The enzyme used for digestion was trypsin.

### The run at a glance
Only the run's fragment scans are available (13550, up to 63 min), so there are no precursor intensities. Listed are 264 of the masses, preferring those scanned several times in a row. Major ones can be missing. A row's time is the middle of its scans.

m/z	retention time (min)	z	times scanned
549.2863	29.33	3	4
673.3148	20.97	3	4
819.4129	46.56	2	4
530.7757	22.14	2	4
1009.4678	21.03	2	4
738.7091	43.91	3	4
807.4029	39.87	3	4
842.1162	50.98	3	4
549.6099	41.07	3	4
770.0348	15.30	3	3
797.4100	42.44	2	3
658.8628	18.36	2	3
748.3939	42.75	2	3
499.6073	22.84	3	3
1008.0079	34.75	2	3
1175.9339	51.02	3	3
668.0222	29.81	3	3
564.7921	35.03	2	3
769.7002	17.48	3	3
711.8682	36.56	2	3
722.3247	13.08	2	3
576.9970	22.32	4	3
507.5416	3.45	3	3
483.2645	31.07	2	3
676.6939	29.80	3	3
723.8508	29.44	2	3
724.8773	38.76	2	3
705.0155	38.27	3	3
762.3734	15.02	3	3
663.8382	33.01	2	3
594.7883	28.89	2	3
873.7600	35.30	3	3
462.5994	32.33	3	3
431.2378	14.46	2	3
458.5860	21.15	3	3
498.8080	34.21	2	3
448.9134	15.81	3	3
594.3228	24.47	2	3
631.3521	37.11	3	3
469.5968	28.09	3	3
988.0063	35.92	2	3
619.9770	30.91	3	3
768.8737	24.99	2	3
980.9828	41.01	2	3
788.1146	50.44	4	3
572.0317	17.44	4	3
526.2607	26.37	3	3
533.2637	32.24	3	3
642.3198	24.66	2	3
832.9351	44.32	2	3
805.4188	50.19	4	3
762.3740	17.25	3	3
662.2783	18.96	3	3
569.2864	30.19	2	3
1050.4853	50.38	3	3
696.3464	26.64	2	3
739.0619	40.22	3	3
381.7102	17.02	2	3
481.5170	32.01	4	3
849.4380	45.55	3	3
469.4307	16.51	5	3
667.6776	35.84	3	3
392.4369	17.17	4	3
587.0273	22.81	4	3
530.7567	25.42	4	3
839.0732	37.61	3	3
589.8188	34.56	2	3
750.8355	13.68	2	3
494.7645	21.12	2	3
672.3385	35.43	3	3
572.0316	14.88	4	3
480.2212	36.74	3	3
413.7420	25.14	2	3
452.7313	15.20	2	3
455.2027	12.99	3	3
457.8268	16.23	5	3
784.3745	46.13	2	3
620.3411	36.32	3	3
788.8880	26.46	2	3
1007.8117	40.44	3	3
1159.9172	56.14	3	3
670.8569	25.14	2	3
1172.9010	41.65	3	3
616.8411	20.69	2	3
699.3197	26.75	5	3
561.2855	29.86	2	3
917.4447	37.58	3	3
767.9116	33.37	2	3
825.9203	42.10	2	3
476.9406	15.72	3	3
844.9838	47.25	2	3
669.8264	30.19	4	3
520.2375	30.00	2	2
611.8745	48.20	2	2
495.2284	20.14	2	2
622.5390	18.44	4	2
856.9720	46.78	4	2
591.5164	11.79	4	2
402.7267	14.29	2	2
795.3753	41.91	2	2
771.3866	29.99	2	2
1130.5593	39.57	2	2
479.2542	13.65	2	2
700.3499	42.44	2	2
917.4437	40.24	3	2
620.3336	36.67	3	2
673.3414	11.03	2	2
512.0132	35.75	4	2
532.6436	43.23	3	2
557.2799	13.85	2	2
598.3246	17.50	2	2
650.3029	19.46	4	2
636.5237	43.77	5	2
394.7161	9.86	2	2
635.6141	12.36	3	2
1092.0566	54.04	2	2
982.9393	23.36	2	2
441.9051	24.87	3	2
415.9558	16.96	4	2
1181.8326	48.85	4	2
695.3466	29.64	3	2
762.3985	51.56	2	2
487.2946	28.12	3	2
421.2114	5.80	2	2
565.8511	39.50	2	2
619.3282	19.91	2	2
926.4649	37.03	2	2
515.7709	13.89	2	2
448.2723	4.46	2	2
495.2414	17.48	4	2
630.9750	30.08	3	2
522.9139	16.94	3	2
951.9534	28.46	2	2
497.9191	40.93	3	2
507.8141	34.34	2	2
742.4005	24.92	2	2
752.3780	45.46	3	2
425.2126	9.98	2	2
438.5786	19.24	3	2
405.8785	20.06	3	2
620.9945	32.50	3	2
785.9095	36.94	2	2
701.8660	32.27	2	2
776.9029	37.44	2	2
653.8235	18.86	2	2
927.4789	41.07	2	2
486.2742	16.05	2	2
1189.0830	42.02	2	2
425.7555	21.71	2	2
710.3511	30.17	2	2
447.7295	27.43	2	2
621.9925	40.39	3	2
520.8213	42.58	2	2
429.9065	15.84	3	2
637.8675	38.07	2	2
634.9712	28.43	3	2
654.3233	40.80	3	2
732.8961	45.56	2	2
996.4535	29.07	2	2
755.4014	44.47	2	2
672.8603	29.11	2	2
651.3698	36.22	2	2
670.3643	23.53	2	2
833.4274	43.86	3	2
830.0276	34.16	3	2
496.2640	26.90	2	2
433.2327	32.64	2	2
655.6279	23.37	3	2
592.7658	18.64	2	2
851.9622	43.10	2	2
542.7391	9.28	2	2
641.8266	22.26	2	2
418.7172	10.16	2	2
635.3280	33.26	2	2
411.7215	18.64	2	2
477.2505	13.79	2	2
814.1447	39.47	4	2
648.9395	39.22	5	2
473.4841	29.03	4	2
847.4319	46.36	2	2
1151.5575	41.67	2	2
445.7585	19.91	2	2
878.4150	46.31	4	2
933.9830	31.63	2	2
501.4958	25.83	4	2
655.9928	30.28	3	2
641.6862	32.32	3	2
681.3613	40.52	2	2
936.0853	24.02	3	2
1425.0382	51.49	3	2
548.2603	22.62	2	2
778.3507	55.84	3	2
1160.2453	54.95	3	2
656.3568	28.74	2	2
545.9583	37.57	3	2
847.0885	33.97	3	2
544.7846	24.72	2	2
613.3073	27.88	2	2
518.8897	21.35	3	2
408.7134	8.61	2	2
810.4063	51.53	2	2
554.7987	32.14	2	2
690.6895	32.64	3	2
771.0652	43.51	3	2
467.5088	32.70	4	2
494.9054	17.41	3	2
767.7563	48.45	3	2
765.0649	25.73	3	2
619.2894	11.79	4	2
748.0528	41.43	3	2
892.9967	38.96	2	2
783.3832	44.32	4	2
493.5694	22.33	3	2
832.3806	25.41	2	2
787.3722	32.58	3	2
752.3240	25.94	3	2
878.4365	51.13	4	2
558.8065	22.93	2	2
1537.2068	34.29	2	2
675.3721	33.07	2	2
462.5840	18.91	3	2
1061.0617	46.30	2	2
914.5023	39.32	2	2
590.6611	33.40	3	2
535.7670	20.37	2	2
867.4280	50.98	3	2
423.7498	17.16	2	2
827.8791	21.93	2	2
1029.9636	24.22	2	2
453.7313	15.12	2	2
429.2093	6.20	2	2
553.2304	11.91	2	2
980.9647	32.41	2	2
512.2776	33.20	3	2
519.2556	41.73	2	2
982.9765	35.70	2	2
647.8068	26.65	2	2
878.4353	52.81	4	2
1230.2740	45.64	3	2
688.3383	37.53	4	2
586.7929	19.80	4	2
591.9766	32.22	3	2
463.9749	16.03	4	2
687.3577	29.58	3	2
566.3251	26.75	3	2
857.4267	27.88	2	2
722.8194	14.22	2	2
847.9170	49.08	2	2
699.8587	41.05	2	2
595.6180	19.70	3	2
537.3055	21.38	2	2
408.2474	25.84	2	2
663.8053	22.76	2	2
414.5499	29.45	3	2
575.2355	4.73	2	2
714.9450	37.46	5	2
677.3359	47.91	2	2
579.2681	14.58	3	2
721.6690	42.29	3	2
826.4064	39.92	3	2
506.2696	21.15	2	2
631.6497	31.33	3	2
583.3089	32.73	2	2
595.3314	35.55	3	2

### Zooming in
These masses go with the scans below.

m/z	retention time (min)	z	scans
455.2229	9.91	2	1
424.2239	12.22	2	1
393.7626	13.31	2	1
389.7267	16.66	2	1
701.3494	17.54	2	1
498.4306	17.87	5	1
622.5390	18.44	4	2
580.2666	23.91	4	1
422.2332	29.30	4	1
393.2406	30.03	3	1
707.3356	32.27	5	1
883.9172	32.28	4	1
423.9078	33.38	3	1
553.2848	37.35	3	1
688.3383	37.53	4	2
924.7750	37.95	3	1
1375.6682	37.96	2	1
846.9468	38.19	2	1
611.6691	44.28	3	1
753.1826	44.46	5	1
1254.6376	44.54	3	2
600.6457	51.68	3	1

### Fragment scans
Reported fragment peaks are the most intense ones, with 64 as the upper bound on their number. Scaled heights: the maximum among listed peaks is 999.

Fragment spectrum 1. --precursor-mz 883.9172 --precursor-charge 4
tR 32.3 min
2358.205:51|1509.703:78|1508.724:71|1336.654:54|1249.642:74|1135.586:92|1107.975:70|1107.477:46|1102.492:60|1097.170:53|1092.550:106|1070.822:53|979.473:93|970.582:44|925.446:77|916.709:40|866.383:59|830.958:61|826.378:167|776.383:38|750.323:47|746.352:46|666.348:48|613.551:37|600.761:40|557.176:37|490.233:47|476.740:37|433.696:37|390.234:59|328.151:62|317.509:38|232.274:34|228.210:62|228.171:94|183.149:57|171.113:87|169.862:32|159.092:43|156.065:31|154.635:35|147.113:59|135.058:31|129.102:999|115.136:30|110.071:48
Shortlist:
1. VKPTELC(cam)AGHLIGGTDSC(cam)QGDSGGPLVC(cam)FEKDK, probability 90%
Ion assignments:
110.071	immonium H
129.102	y1-H2O+
147.113	y1+
228.171	b2+
328.151	PTE internal
390.234	y3+
666.348	y5+
746.352	y14-NH3++
826.378	y6+
925.446	y7+
1102.492	y31+++
1107.477	y21++
1107.975	y21++ iso1
1135.586	y9+
1249.642	y11+
1336.654	y12+
1508.724	y14+

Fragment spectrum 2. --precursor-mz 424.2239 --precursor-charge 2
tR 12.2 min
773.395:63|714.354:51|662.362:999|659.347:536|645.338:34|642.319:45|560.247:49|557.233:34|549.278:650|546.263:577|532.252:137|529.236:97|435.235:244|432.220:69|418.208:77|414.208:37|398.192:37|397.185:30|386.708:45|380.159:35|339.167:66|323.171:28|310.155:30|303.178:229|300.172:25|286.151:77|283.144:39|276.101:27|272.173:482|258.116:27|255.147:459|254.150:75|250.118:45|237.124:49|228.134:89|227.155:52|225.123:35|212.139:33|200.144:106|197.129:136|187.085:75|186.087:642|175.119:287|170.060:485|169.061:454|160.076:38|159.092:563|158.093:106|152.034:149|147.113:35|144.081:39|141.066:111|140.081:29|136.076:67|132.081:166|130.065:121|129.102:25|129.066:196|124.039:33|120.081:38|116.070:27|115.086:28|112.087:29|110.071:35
Shortlist:
1. GQLNYPR, probability 99%
Ion assignments:
112.087	immonium R-NH3
136.076	immonium Y
158.093	a2+
169.061	b2-NH3+
175.119	y1+
186.087	b2+
228.134	LN internal
255.147	y2-NH3+
272.173	y2+
323.171	y5-NH3++
418.208	y3-NH3+
435.235	y3+
532.252	y4-NH3+
549.278	y4+
645.338	y5-NH3+
662.362	y5+
773.395	y6-NH3+

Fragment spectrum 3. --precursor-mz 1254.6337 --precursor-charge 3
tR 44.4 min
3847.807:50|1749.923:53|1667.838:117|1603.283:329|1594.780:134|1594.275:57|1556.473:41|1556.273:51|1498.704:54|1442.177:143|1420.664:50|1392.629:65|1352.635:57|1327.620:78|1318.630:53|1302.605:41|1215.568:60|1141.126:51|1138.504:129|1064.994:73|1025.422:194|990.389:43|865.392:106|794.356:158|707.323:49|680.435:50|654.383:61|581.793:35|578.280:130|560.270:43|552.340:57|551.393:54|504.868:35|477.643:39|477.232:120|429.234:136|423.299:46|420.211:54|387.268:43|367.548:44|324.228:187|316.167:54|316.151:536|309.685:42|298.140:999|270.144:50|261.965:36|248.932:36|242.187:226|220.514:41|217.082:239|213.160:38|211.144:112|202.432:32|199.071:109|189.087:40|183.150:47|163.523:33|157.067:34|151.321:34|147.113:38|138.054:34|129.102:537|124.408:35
Shortlist:
1. DTVIKPLLVEPEGIEREETFNTLLC(cam)ASETGGSEK, probability 99%
Ion assignments:
129.102	y1-H2O+
147.113	y1+
183.150	PL-CO internal
189.087	a2+
199.071	b2-H2O+
211.144	PL internal
213.160	VI internal
217.082	b2+
242.187	IK internal
298.140	b3-H2O+
316.151	b3+
324.228	PLL internal
420.211	y4+
423.299	PLLV internal
429.234	b4+
477.232	y5+
552.340	PLLVE internal
560.270	y6-H2O+
578.280	y6+
654.383	b6+
707.323	y7+
794.356	y8+
865.392	y9+
1025.422	y10+
1064.994	y19++
1138.504	y11+
1327.620	y24++
1352.635	y13+
1594.275	y29-H2O++
1594.780	y29-NH3++
1603.283	y29++

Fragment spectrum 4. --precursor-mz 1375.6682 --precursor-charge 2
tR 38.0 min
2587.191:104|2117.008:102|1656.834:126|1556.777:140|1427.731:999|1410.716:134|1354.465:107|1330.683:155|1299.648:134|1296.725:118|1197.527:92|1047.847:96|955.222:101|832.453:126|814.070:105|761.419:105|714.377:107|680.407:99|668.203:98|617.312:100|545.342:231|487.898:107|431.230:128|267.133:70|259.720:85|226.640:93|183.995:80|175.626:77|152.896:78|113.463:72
Shortlist:
1. FITC(cam)ISGEWTQPPQC(cam)IATDELRK, probability 90%
Ion assignments:
545.342	y4+
617.312	b5-H2O+
714.377	y12++
761.419	y6+
832.453	y7+
1330.683	y11+
1410.716	y12-NH3+
1427.731	y12+
1656.834	y14+
2587.191	b22-NH3+

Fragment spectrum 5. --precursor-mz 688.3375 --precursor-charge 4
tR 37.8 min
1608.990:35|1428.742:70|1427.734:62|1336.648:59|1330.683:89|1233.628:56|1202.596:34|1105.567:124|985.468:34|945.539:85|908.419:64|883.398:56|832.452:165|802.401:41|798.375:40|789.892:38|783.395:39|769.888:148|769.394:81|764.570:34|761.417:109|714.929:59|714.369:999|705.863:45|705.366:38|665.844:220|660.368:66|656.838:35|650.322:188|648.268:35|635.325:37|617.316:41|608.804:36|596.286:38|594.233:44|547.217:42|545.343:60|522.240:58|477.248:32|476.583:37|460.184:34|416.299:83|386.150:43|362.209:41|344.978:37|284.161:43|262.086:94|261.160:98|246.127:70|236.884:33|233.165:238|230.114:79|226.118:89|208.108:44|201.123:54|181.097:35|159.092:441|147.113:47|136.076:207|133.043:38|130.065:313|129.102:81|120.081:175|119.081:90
The same neutral mass as scan 4, in a different charge state and at about the same time. Recurring here: that scan's y4+, y6+, y7+, y11+, y12+ and y12++.
Shortlist:
1. FITC(cam)ISGEWTQPPQC(cam)IATDELRK, probability 99%
Ion assignments:
120.081	immonium F
129.102	y1-H2O+
133.043	immonium C(cam)
147.113	y1+
159.092	immonium W
201.123	IS internal
226.118	QP internal
230.114	TQ internal
233.165	a2+
261.160	b2+
262.086	TC(cam) internal
362.209	b3+
386.150	PQC(cam) internal
416.299	y3+
460.184	SGEW internal
476.583	y12+++
522.240	b4+
545.343	y4+
596.286	PPQC(cam)I internal
608.804	y10-NH3++
617.316	y10++
635.325	b5+
656.838	y11-H2O++
660.368	y5+
665.844	y11++
705.366	y12-H2O++
705.863	y12-NH3++
714.369	y12++
761.417	y6+
769.394	y13-H2O++
769.888	y13-NH3++
832.452	y7+
908.419	b8+
945.539	y8+
1105.567	y9+
1233.628	y10+
1330.683	y11+
1427.734	y12+
1428.742	y12+ iso1

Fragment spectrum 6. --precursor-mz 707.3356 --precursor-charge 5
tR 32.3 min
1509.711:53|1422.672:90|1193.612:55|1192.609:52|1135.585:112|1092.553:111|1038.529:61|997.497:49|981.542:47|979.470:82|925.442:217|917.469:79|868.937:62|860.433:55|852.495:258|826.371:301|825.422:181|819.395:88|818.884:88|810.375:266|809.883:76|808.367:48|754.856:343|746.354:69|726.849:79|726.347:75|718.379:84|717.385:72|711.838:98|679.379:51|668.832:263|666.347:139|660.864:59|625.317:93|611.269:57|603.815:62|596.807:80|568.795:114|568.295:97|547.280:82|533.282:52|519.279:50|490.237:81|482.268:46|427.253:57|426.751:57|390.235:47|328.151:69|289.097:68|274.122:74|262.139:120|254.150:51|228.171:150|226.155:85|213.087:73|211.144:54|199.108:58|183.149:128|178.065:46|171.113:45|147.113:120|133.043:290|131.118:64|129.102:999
The same neutral mass as scan 1, at another charge and at about the same time. Recurring here: that scan's b2+, y1+, y3+, y5+, y6+, y7+ and y9+.
Shortlist:
1. VKPTELC(cam)AGHLIGGTDSC(cam)QGDSGGPLVC(cam)FEKDK, probability 99%
Ion assignments:
129.102	y1-H2O+
133.043	immonium C(cam)
147.113	y1+
171.113	IG internal
199.108	PT internal
211.144	b2-NH3+
226.155	KP internal
228.171	b2+
262.139	y2+
274.122	LC(cam) internal
289.097	C(cam)Q internal
328.151	PTE internal
390.235	y3+
519.279	y4+
547.280	b10++
568.295	y9++
568.795	y9++ iso1
596.807	y10++
603.815	b11++
625.317	y11++
666.347	y5+
668.832	y12++
717.385	b14++
726.347	y13++
726.849	y13++ iso1
746.354	PLVC(cam)FE internal
754.856	y14++
808.367	y6-H2O+
809.883	y15-H2O++
810.375	y15-NH3++
818.884	y15++
825.422	b16++
826.371	y6+
868.937	b17++
925.442	y7+
1038.529	y8+
1135.585	y9+
1192.609	y10+
1193.612	y10+ iso1

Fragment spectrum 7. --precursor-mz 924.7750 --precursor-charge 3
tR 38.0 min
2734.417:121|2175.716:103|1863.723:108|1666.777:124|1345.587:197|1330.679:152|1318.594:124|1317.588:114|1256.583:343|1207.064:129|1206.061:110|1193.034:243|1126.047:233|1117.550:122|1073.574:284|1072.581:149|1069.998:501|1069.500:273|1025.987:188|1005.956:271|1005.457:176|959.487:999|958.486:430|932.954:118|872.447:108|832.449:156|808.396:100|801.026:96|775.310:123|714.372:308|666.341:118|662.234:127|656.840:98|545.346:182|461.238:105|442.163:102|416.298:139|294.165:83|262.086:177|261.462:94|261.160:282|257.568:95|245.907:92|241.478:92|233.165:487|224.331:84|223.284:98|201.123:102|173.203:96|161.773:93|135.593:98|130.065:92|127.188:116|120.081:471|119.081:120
Shortlist:
1. FITC(cam)ISGEWTQPPQC(cam)IATDELRK plus a sodium ion in place of a proton (+21.982 Da), site not determined, probability 40%
2. another sequence or form, probability 60%
Ion assignments:
120.081	immonium F
233.165	a2+
261.160	b2+
416.298	y3+
545.346	y4+
656.840	y11-H2O++
714.372	y12++
832.449	y7+
1025.987	y17++
1069.500	y18++
1069.998	y18++ iso1
1126.047	y19++
1206.061	y20++
1256.583	y21++
1317.588	a11+
1318.594	a11+ iso1
1330.679	y11+
1345.587	b11+

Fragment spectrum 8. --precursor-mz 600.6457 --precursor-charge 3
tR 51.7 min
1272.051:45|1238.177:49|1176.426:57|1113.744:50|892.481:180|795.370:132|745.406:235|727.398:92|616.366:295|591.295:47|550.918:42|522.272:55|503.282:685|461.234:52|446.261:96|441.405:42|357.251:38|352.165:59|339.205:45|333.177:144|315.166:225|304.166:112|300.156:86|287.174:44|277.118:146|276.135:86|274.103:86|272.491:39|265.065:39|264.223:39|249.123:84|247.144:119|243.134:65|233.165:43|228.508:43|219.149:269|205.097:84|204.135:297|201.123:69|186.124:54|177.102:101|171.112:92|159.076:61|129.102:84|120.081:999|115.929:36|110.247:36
Shortlist:
1. VFGFASADLFEIGLEGK, probability 99%
Ion assignments:
120.081	immonium F
129.102	y1-H2O+
159.076	AS internal
171.112	IG internal
177.102	FG-CO internal
186.124	y2-H2O+
204.135	y2+
205.097	FG internal
219.149	a2+
243.134	EI internal
247.144	b2+
249.123	FE-CO internal
274.103	SAD internal
276.135	GFA internal
277.118	FE internal
300.156	ADL internal
304.166	b3+
315.166	y3-H2O+
333.177	y3+
352.165	FGF internal
446.261	y4+
503.282	y5+
522.272	b5+
591.295	b6-H2O+
616.366	y6+
727.398	y7-H2O+
745.406	y7+
795.370	b8+
892.481	y8+

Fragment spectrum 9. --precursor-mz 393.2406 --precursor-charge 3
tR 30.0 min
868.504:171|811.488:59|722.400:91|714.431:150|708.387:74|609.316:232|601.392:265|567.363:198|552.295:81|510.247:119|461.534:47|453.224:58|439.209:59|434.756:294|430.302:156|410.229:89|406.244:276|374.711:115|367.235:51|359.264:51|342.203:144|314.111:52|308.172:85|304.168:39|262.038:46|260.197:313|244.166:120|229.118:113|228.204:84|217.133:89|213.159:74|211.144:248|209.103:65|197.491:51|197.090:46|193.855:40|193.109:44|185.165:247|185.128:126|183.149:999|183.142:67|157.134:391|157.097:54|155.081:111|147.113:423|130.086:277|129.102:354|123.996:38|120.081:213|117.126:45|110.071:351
Shortlist:
1. PIVGPFHAVLK, probability 99%
Ion assignments:
110.071	immonium H
120.081	immonium F
129.102	y1-H2O+
130.086	y1-NH3+
147.113	y1+
155.081	GP internal
157.097	VG internal
183.149	a2+
185.165	IV-CO internal
209.103	HA internal
211.144	b2+
213.159	IV internal
260.197	y2+
308.172	HAV internal
359.264	y3+
367.235	b4+
374.711	b7++
406.244	y7++
410.229	b8++
430.302	y4+
434.756	y8++
439.209	GPFH internal
453.224	PFHA internal
552.295	PFHAV internal
567.363	y5+
714.431	y6+
811.488	y7+
868.504	y8+

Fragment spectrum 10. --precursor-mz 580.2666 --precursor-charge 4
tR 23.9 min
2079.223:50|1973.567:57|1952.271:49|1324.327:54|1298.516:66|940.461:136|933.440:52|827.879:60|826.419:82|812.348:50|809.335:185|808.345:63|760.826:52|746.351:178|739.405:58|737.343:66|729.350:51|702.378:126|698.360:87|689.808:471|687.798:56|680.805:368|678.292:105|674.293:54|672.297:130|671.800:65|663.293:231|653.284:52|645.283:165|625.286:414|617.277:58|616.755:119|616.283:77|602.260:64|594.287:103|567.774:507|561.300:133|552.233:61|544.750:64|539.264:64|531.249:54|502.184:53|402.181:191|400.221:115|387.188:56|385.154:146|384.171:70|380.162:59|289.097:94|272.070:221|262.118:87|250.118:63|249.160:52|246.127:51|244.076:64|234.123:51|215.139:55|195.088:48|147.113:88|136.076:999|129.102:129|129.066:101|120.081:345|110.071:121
Shortlist:
1. QC(cam)IFNYLEN(deam)GHNQHREEK via the M+1 peak, probability 90%
Ion assignments:
110.071	immonium H
120.081	immonium F
129.102	y1-H2O+
136.076	immonium Y
147.113	y1+
195.088	GH internal
234.123	FN-CO internal
262.118	FN internal
272.070	b2-NH3+
289.097	b2+
384.171	b3-H2O+
385.154	b3-NH3+
387.188	y3-H2O+
402.181	b3+
539.264	y8++
561.300	y4+
567.774	y9++
616.283	y10-H2O++
625.286	y10++
645.283	b5-H2O+
663.293	b5+
680.805	y11-H2O++
689.808	y11++
698.360	y5+
737.343	y12-H2O++
746.351	y12++
808.345	b6-H2O+
809.335	b6-NH3+
826.419	y6+
827.879	y13++
940.461	y7+

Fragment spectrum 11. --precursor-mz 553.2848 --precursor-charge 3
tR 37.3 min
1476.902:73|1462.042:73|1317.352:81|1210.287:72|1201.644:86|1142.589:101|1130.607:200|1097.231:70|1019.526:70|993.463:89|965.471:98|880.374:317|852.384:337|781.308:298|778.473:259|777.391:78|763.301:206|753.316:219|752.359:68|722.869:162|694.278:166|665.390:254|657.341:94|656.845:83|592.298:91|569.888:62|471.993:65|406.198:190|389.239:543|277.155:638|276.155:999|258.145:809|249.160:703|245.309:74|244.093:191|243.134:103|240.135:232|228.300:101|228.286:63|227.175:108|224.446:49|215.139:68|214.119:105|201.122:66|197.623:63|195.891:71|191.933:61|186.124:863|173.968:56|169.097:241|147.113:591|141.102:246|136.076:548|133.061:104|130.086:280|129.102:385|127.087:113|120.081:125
Shortlist: no peptide assigned

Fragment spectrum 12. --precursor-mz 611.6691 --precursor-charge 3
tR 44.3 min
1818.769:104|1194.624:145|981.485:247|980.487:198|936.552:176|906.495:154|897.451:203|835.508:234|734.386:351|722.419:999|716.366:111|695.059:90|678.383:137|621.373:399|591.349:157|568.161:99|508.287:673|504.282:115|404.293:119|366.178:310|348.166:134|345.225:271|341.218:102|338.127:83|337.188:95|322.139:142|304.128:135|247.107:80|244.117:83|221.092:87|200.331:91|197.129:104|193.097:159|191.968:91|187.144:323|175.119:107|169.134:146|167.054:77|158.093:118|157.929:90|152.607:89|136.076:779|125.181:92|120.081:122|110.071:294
Shortlist:
1. DLHPGTLYTLTLYGLR, probability 99%
Ion assignments:
110.071	immonium H
136.076	immonium Y
158.093	y1-NH3+
175.119	y1+
193.097	YG-CO internal
221.092	YG internal
345.225	y3+
348.166	b3-H2O+
366.178	b3+
508.287	y4+
621.373	y5+
716.366	b7-H2O+
722.419	y6+
734.386	b7+
835.508	y7+
897.451	b8+
936.552	y8+
980.487	b9-H2O+
1194.624	b11-H2O+

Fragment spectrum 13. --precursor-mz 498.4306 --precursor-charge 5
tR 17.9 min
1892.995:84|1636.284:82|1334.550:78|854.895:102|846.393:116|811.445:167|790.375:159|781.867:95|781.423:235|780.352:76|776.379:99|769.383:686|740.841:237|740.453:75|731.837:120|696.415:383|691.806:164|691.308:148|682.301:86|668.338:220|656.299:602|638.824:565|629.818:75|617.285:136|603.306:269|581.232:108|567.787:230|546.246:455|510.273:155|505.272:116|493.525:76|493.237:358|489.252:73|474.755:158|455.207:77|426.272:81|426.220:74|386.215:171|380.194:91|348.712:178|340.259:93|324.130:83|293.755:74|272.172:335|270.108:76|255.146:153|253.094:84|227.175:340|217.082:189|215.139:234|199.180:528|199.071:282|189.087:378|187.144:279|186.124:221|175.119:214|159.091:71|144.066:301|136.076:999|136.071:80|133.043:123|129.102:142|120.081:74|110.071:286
Shortlist:
1. EIHKEEYAHN(deam)EVVEYAC(cam)NPR, probability 85%
2. another sequence or form, probability 15%
Ion assignments:
110.071	immonium H
133.043	immonium C(cam)
136.076	immonium Y
175.119	y1+
215.139	a2+
255.146	y2-NH3+
272.172	y2+
324.130	AHN(deam) internal
380.194	b3+
386.215	y3+
546.246	y4+
617.285	y5+
682.301	b11-H2O++
691.308	b11++
691.806	b11++ iso1
731.837	b12-H2O++
740.841	b12++
780.352	y6+
781.867	b13-NH3++
790.375	b13++
854.895	b14++

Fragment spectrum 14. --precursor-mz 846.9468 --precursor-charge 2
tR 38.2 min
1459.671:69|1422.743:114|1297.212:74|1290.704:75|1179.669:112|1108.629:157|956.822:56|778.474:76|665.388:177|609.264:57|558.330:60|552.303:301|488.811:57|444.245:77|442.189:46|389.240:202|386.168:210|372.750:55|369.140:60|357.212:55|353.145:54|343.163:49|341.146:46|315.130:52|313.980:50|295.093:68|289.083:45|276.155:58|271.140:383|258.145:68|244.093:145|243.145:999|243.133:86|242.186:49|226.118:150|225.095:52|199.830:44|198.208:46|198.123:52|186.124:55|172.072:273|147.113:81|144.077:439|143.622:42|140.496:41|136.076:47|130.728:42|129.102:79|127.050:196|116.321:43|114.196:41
Shortlist:
1. (cam)-NVDQASGSVLLYLEK, probability 85%
2. another sequence or form, probability 15%
Ion assignments:
129.102	y1-H2O+
136.076	immonium Y
144.077	a1+
147.113	y1+
172.072	b1+
243.133	LE internal
243.145	a2+
244.093	DQ internal
258.145	y2-H2O+
271.140	b2+
276.155	y2+
315.130	DQA internal
343.163	VDQ internal
357.212	GSVL internal
369.140	b3-NH3+
386.168	b3+
389.240	y3+
552.303	y4+
665.388	y5+
778.474	y6+
1108.629	y10+
1179.669	y11+
1290.704	y12-NH3+
1422.743	y13+

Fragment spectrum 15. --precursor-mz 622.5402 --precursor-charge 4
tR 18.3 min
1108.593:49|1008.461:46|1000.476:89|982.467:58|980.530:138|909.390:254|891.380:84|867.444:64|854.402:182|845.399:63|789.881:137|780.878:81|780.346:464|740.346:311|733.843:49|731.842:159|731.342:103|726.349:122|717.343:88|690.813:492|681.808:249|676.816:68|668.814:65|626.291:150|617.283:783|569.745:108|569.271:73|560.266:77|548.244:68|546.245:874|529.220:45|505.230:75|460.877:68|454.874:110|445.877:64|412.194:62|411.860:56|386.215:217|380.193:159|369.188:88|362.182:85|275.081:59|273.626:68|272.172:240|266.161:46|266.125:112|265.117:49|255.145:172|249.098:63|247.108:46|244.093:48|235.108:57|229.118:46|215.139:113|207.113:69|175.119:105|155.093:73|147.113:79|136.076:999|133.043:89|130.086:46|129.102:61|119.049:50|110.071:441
Relative to scan 13, this peptide measures about 0.98 Da lighter. Recurring here: that scan's b3+, y1+, y2+, y3+, y4+, y5+ and y6+. Moved by the same mass, divided by the ion's charge: that scan's b11++ to 690.813, b12++ to 740.346, b13++ to 789.881, b14++ to 854.402.
Shortlist:
1. EIHKEEYAHNEVVEYAC(cam)NPR, probability 99%
Ion assignments:
110.071	immonium H
133.043	immonium C(cam)
136.076	immonium Y
175.119	y1+
207.113	YA-CO internal
215.139	a2+
229.118	EV internal
235.108	YA internal
244.093	NE internal
255.145	y2-NH3+
266.161	HK internal
272.172	y2+
273.626	y4++
275.081	C(cam)N internal
362.182	b3-H2O+
369.188	y3-NH3+
380.193	b3+
386.215	y3+
460.877	b11+++
529.220	y4-NH3+
546.245	y4+
560.266	b9-H2O++
569.271	b9++
617.283	y5+
626.291	b10++
681.808	b11-H2O++
690.813	b11++
731.342	b12-H2O++
731.842	b12-H2O++ iso1
740.346	b12++
780.346	y6+
780.878	b13-H2O++
789.881	b13++
845.399	b14-H2O++
854.402	b14++
891.380	y7-H2O+
909.390	y7+
982.467	b8-H2O+
1000.476	b8+
1008.461	y8+

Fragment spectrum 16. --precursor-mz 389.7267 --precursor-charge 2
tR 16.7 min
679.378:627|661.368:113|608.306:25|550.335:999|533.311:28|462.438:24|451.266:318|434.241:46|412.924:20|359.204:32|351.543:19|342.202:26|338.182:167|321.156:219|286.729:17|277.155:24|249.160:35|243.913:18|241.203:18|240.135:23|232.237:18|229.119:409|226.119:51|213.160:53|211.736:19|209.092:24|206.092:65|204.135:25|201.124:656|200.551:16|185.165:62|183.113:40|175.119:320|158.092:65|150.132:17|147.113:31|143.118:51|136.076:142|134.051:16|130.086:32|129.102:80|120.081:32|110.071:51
Shortlist:
1. VEAFKGK, probability 80%
2. another sequence or form, probability 20%
Ion assignments:
120.081	immonium F
129.102	y1-H2O+
130.086	y1-NH3+
147.113	y1+
201.124	a2+
204.135	y2+
229.119	b2+
533.311	y5-NH3+
550.335	y5+
661.368	y6-H2O+
679.378	y6+

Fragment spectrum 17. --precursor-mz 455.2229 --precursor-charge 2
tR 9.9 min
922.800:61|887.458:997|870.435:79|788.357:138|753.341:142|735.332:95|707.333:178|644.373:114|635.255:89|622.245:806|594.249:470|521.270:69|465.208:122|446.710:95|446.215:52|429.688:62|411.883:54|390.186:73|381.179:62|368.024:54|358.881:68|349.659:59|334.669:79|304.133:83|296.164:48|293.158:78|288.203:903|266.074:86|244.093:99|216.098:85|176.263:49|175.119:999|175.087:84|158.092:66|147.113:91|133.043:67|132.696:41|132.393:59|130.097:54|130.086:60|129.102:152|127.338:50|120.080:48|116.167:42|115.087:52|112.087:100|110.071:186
Shortlist:
1. NEQVEIR plus a sodium ion in place of a proton (+21.982 Da), site not determined, probability 75%
2. another sequence or form, probability 25%
Ion assignments:
112.087	immonium R-NH3
158.092	y1-NH3+
175.119	y1+
266.074	b2+
288.203	y2+
446.215	precursor-H2O++
446.710	precursor-NH3++
594.249	a5+
622.245	b5+
644.373	y5+
707.333	a6+
735.332	b6+

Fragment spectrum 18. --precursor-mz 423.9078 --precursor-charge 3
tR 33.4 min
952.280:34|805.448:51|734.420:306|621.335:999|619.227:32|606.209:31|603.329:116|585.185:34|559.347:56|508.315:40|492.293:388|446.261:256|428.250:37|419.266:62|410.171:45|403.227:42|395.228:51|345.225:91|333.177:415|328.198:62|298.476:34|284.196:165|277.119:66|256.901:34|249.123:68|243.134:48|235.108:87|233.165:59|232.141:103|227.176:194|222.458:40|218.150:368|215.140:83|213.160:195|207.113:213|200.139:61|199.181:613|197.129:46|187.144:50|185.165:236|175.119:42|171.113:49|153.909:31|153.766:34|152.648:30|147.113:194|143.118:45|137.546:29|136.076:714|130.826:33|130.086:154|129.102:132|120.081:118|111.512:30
Shortlist:
1. LVAYYTLIN(deam)AK, probability 99%
Ion assignments:
129.102	y1-H2O+
130.086	y1-NH3+
136.076	immonium Y
147.113	y1+
185.165	a2+
200.139	y2-H2O+
213.160	b2+
218.150	y2+
284.196	b3+
333.177	y3+
403.227	y7-H2O++
428.250	y4-H2O+
446.261	y4+
559.347	y5+
805.448	y7-H2O+

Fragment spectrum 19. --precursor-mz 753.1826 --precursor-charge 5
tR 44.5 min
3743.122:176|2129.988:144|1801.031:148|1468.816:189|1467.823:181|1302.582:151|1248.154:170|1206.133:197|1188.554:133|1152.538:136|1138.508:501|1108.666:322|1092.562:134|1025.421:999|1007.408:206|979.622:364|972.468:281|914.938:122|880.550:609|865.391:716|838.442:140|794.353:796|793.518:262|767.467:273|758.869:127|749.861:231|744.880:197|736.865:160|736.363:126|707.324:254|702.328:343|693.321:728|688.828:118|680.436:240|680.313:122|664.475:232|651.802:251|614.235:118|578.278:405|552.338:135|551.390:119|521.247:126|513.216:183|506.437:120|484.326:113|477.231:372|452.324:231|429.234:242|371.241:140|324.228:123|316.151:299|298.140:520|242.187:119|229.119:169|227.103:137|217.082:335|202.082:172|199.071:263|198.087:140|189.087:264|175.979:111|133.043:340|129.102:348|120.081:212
The same neutral mass as scan 3, in a different charge state and at about the same time. Recurring here: that scan's b4+, y5+, y6+, y7+, y8+, y9+, y10+ and y11+.
Shortlist:
1. DTVIKPLLVEPEGIEREETFNTLLC(cam)ASETGGSEK, probability 90%
Ion assignments:
120.081	immonium F
129.102	y1-H2O+
133.043	immonium C(cam)
189.087	a2+
199.071	b2-H2O+
202.082	GGS internal
217.082	b2+
227.103	EP internal
229.119	VE internal
242.187	IK internal
298.140	b3-H2O+
316.151	b3+
324.228	PLL internal
429.234	b4+
452.324	IKPL internal
477.231	y5+
513.216	y10++
552.338	PLLVE internal
578.278	y6+
707.324	y7+
767.467	b7+
794.353	y8+
865.391	y9+
880.550	b8+
979.622	b9+
1007.408	y10-H2O+
1025.421	y10+
1108.666	b10+
1138.508	y11+

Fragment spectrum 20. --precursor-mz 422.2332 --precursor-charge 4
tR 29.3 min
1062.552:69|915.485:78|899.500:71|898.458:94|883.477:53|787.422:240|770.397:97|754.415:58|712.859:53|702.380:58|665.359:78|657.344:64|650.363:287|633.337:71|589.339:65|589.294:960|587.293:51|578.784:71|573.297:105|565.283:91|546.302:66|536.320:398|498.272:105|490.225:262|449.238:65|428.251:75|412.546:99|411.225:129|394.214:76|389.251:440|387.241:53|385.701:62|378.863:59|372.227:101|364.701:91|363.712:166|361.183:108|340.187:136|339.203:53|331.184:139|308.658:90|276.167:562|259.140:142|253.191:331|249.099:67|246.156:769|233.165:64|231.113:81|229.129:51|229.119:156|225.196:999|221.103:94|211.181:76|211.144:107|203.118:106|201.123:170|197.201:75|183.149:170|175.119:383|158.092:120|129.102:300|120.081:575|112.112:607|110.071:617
Shortlist:
1. KVEALT(-h2o)FQHNFLTR, probability 90%
Ion assignments:
110.071	immonium H
120.081	immonium F
158.092	y1-NH3+
175.119	y1+
201.123	VE-CO internal
203.118	T(-h2o)F-CO internal
211.144	b2-NH3+
229.119	VE internal
231.113	T(-h2o)F internal
259.140	y2-NH3+
276.167	y2+
339.203	b3-H2O+
340.187	b3-NH3+
372.227	y3-NH3+
385.701	y6-NH3++
389.251	y3+
394.214	y6++
411.225	b4-NH3+
428.251	b4+
449.238	y7-H2O++
536.320	y4+
573.297	y9++
633.337	y5-NH3+
650.363	y5+
665.359	y11++
754.415	b7-NH3+
770.397	y6-NH3+
787.422	y6+
898.458	y7-NH3+
899.500	b8+
915.485	y7+
1062.552	y8+

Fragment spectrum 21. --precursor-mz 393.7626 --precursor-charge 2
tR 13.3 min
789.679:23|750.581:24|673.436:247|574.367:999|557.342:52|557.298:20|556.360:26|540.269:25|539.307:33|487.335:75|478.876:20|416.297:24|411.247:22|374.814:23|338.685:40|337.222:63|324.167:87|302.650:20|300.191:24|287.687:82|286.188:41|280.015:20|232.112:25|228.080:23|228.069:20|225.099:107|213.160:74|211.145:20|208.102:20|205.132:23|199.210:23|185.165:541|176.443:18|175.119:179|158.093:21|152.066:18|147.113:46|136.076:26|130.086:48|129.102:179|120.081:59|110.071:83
Shortlist:
1. IVSALKR, probability 99%
Ion assignments:
158.093	y1-NH3+
175.119	y1+
185.165	a2+
213.160	b2+
286.188	y2-NH3+
287.687	y5++
300.191	b3+
337.222	y6++
416.297	y3+
487.335	y4+
556.360	y5-H2O+
557.342	y5-NH3+
574.367	y5+
673.436	y6+

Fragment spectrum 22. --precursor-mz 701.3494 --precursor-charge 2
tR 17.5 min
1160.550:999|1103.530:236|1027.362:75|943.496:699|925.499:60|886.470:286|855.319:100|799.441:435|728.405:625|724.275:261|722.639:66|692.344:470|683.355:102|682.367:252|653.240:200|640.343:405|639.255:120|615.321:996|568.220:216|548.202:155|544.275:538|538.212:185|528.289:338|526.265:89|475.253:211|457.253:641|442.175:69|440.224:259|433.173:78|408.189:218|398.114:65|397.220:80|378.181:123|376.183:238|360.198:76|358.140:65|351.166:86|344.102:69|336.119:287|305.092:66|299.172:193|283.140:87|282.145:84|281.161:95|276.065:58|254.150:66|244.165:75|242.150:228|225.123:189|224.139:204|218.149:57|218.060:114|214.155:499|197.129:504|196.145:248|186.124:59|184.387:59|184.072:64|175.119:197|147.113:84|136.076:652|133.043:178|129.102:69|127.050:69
Shortlist:
1. QLGC(cam)GSAISAPGGAR, probability 99%
Ion assignments:
133.043	immonium C(cam)
175.119	y1+
214.155	a2+
218.060	GC(cam) internal
224.139	b2-H2O+
225.123	b2-NH3+
242.150	b2+
281.161	b3-H2O+
282.145	b3-NH3+
283.140	APGG internal
299.172	b3+
305.092	C(cam)GS internal
360.198	y4+
440.224	y5-NH3+
442.175	b4-NH3+
457.253	y5+
528.289	y6+
615.321	y7+
692.344	precursor-H2O++
728.405	y8+
799.441	y9+
886.470	y10+
943.496	y11+
1103.530	y12+
1160.550	y13+

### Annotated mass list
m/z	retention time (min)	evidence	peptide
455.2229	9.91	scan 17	NEQVEIR with a sodium ion in place of a proton (+21.982 Da) (unlocalised) (uncertain)
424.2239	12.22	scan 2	GQLNYPR
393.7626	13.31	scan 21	IVSALKR
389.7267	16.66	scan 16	VEAFKGK (uncertain)
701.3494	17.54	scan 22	QLGC(cam)GSAISAPGGAR
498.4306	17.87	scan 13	EIHKEEYAHN(deam)EVVEYAC(cam)NPR
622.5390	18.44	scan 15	EIHKEEYAHNEVVEYAC(cam)NPR
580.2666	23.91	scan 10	QC(cam)IFNYLEN(deam)GHNQHREEK via the M+1 peak
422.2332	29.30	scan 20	KVEALT(-h2o)FQHNFLTR
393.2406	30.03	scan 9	PIVGPFHAVLK
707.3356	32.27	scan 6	VKPTELC(cam)AGHLIGGTDSC(cam)QGDSGGPLVC(cam)FEKDK
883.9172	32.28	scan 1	VKPTELC(cam)AGHLIGGTDSC(cam)QGDSGGPLVC(cam)FEKDK
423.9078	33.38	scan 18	LVAYYTLIN(deam)AK
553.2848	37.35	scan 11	no label
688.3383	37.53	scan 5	FITC(cam)ISGEWTQPPQC(cam)IATDELRK
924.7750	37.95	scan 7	FITC(cam)ISGEWTQPPQC(cam)IATDELRK and a sodium ion in place of a proton (+21.982 Da), position not fixed by the fragments (only a guess)
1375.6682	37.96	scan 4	FITC(cam)ISGEWTQPPQC(cam)IATDELRK
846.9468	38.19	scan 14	(cam)-NVDQASGSVLLYLEK
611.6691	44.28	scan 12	DLHPGTLYTLTLYGLR
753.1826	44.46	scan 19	DTVIKPLLVEPEGIEREETFNTLLC(cam)ASETGGSEK
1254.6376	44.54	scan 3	DTVIKPLLVEPEGIEREETFNTLLC(cam)ASETGGSEK
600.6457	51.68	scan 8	VFGFASADLFEIGLEGK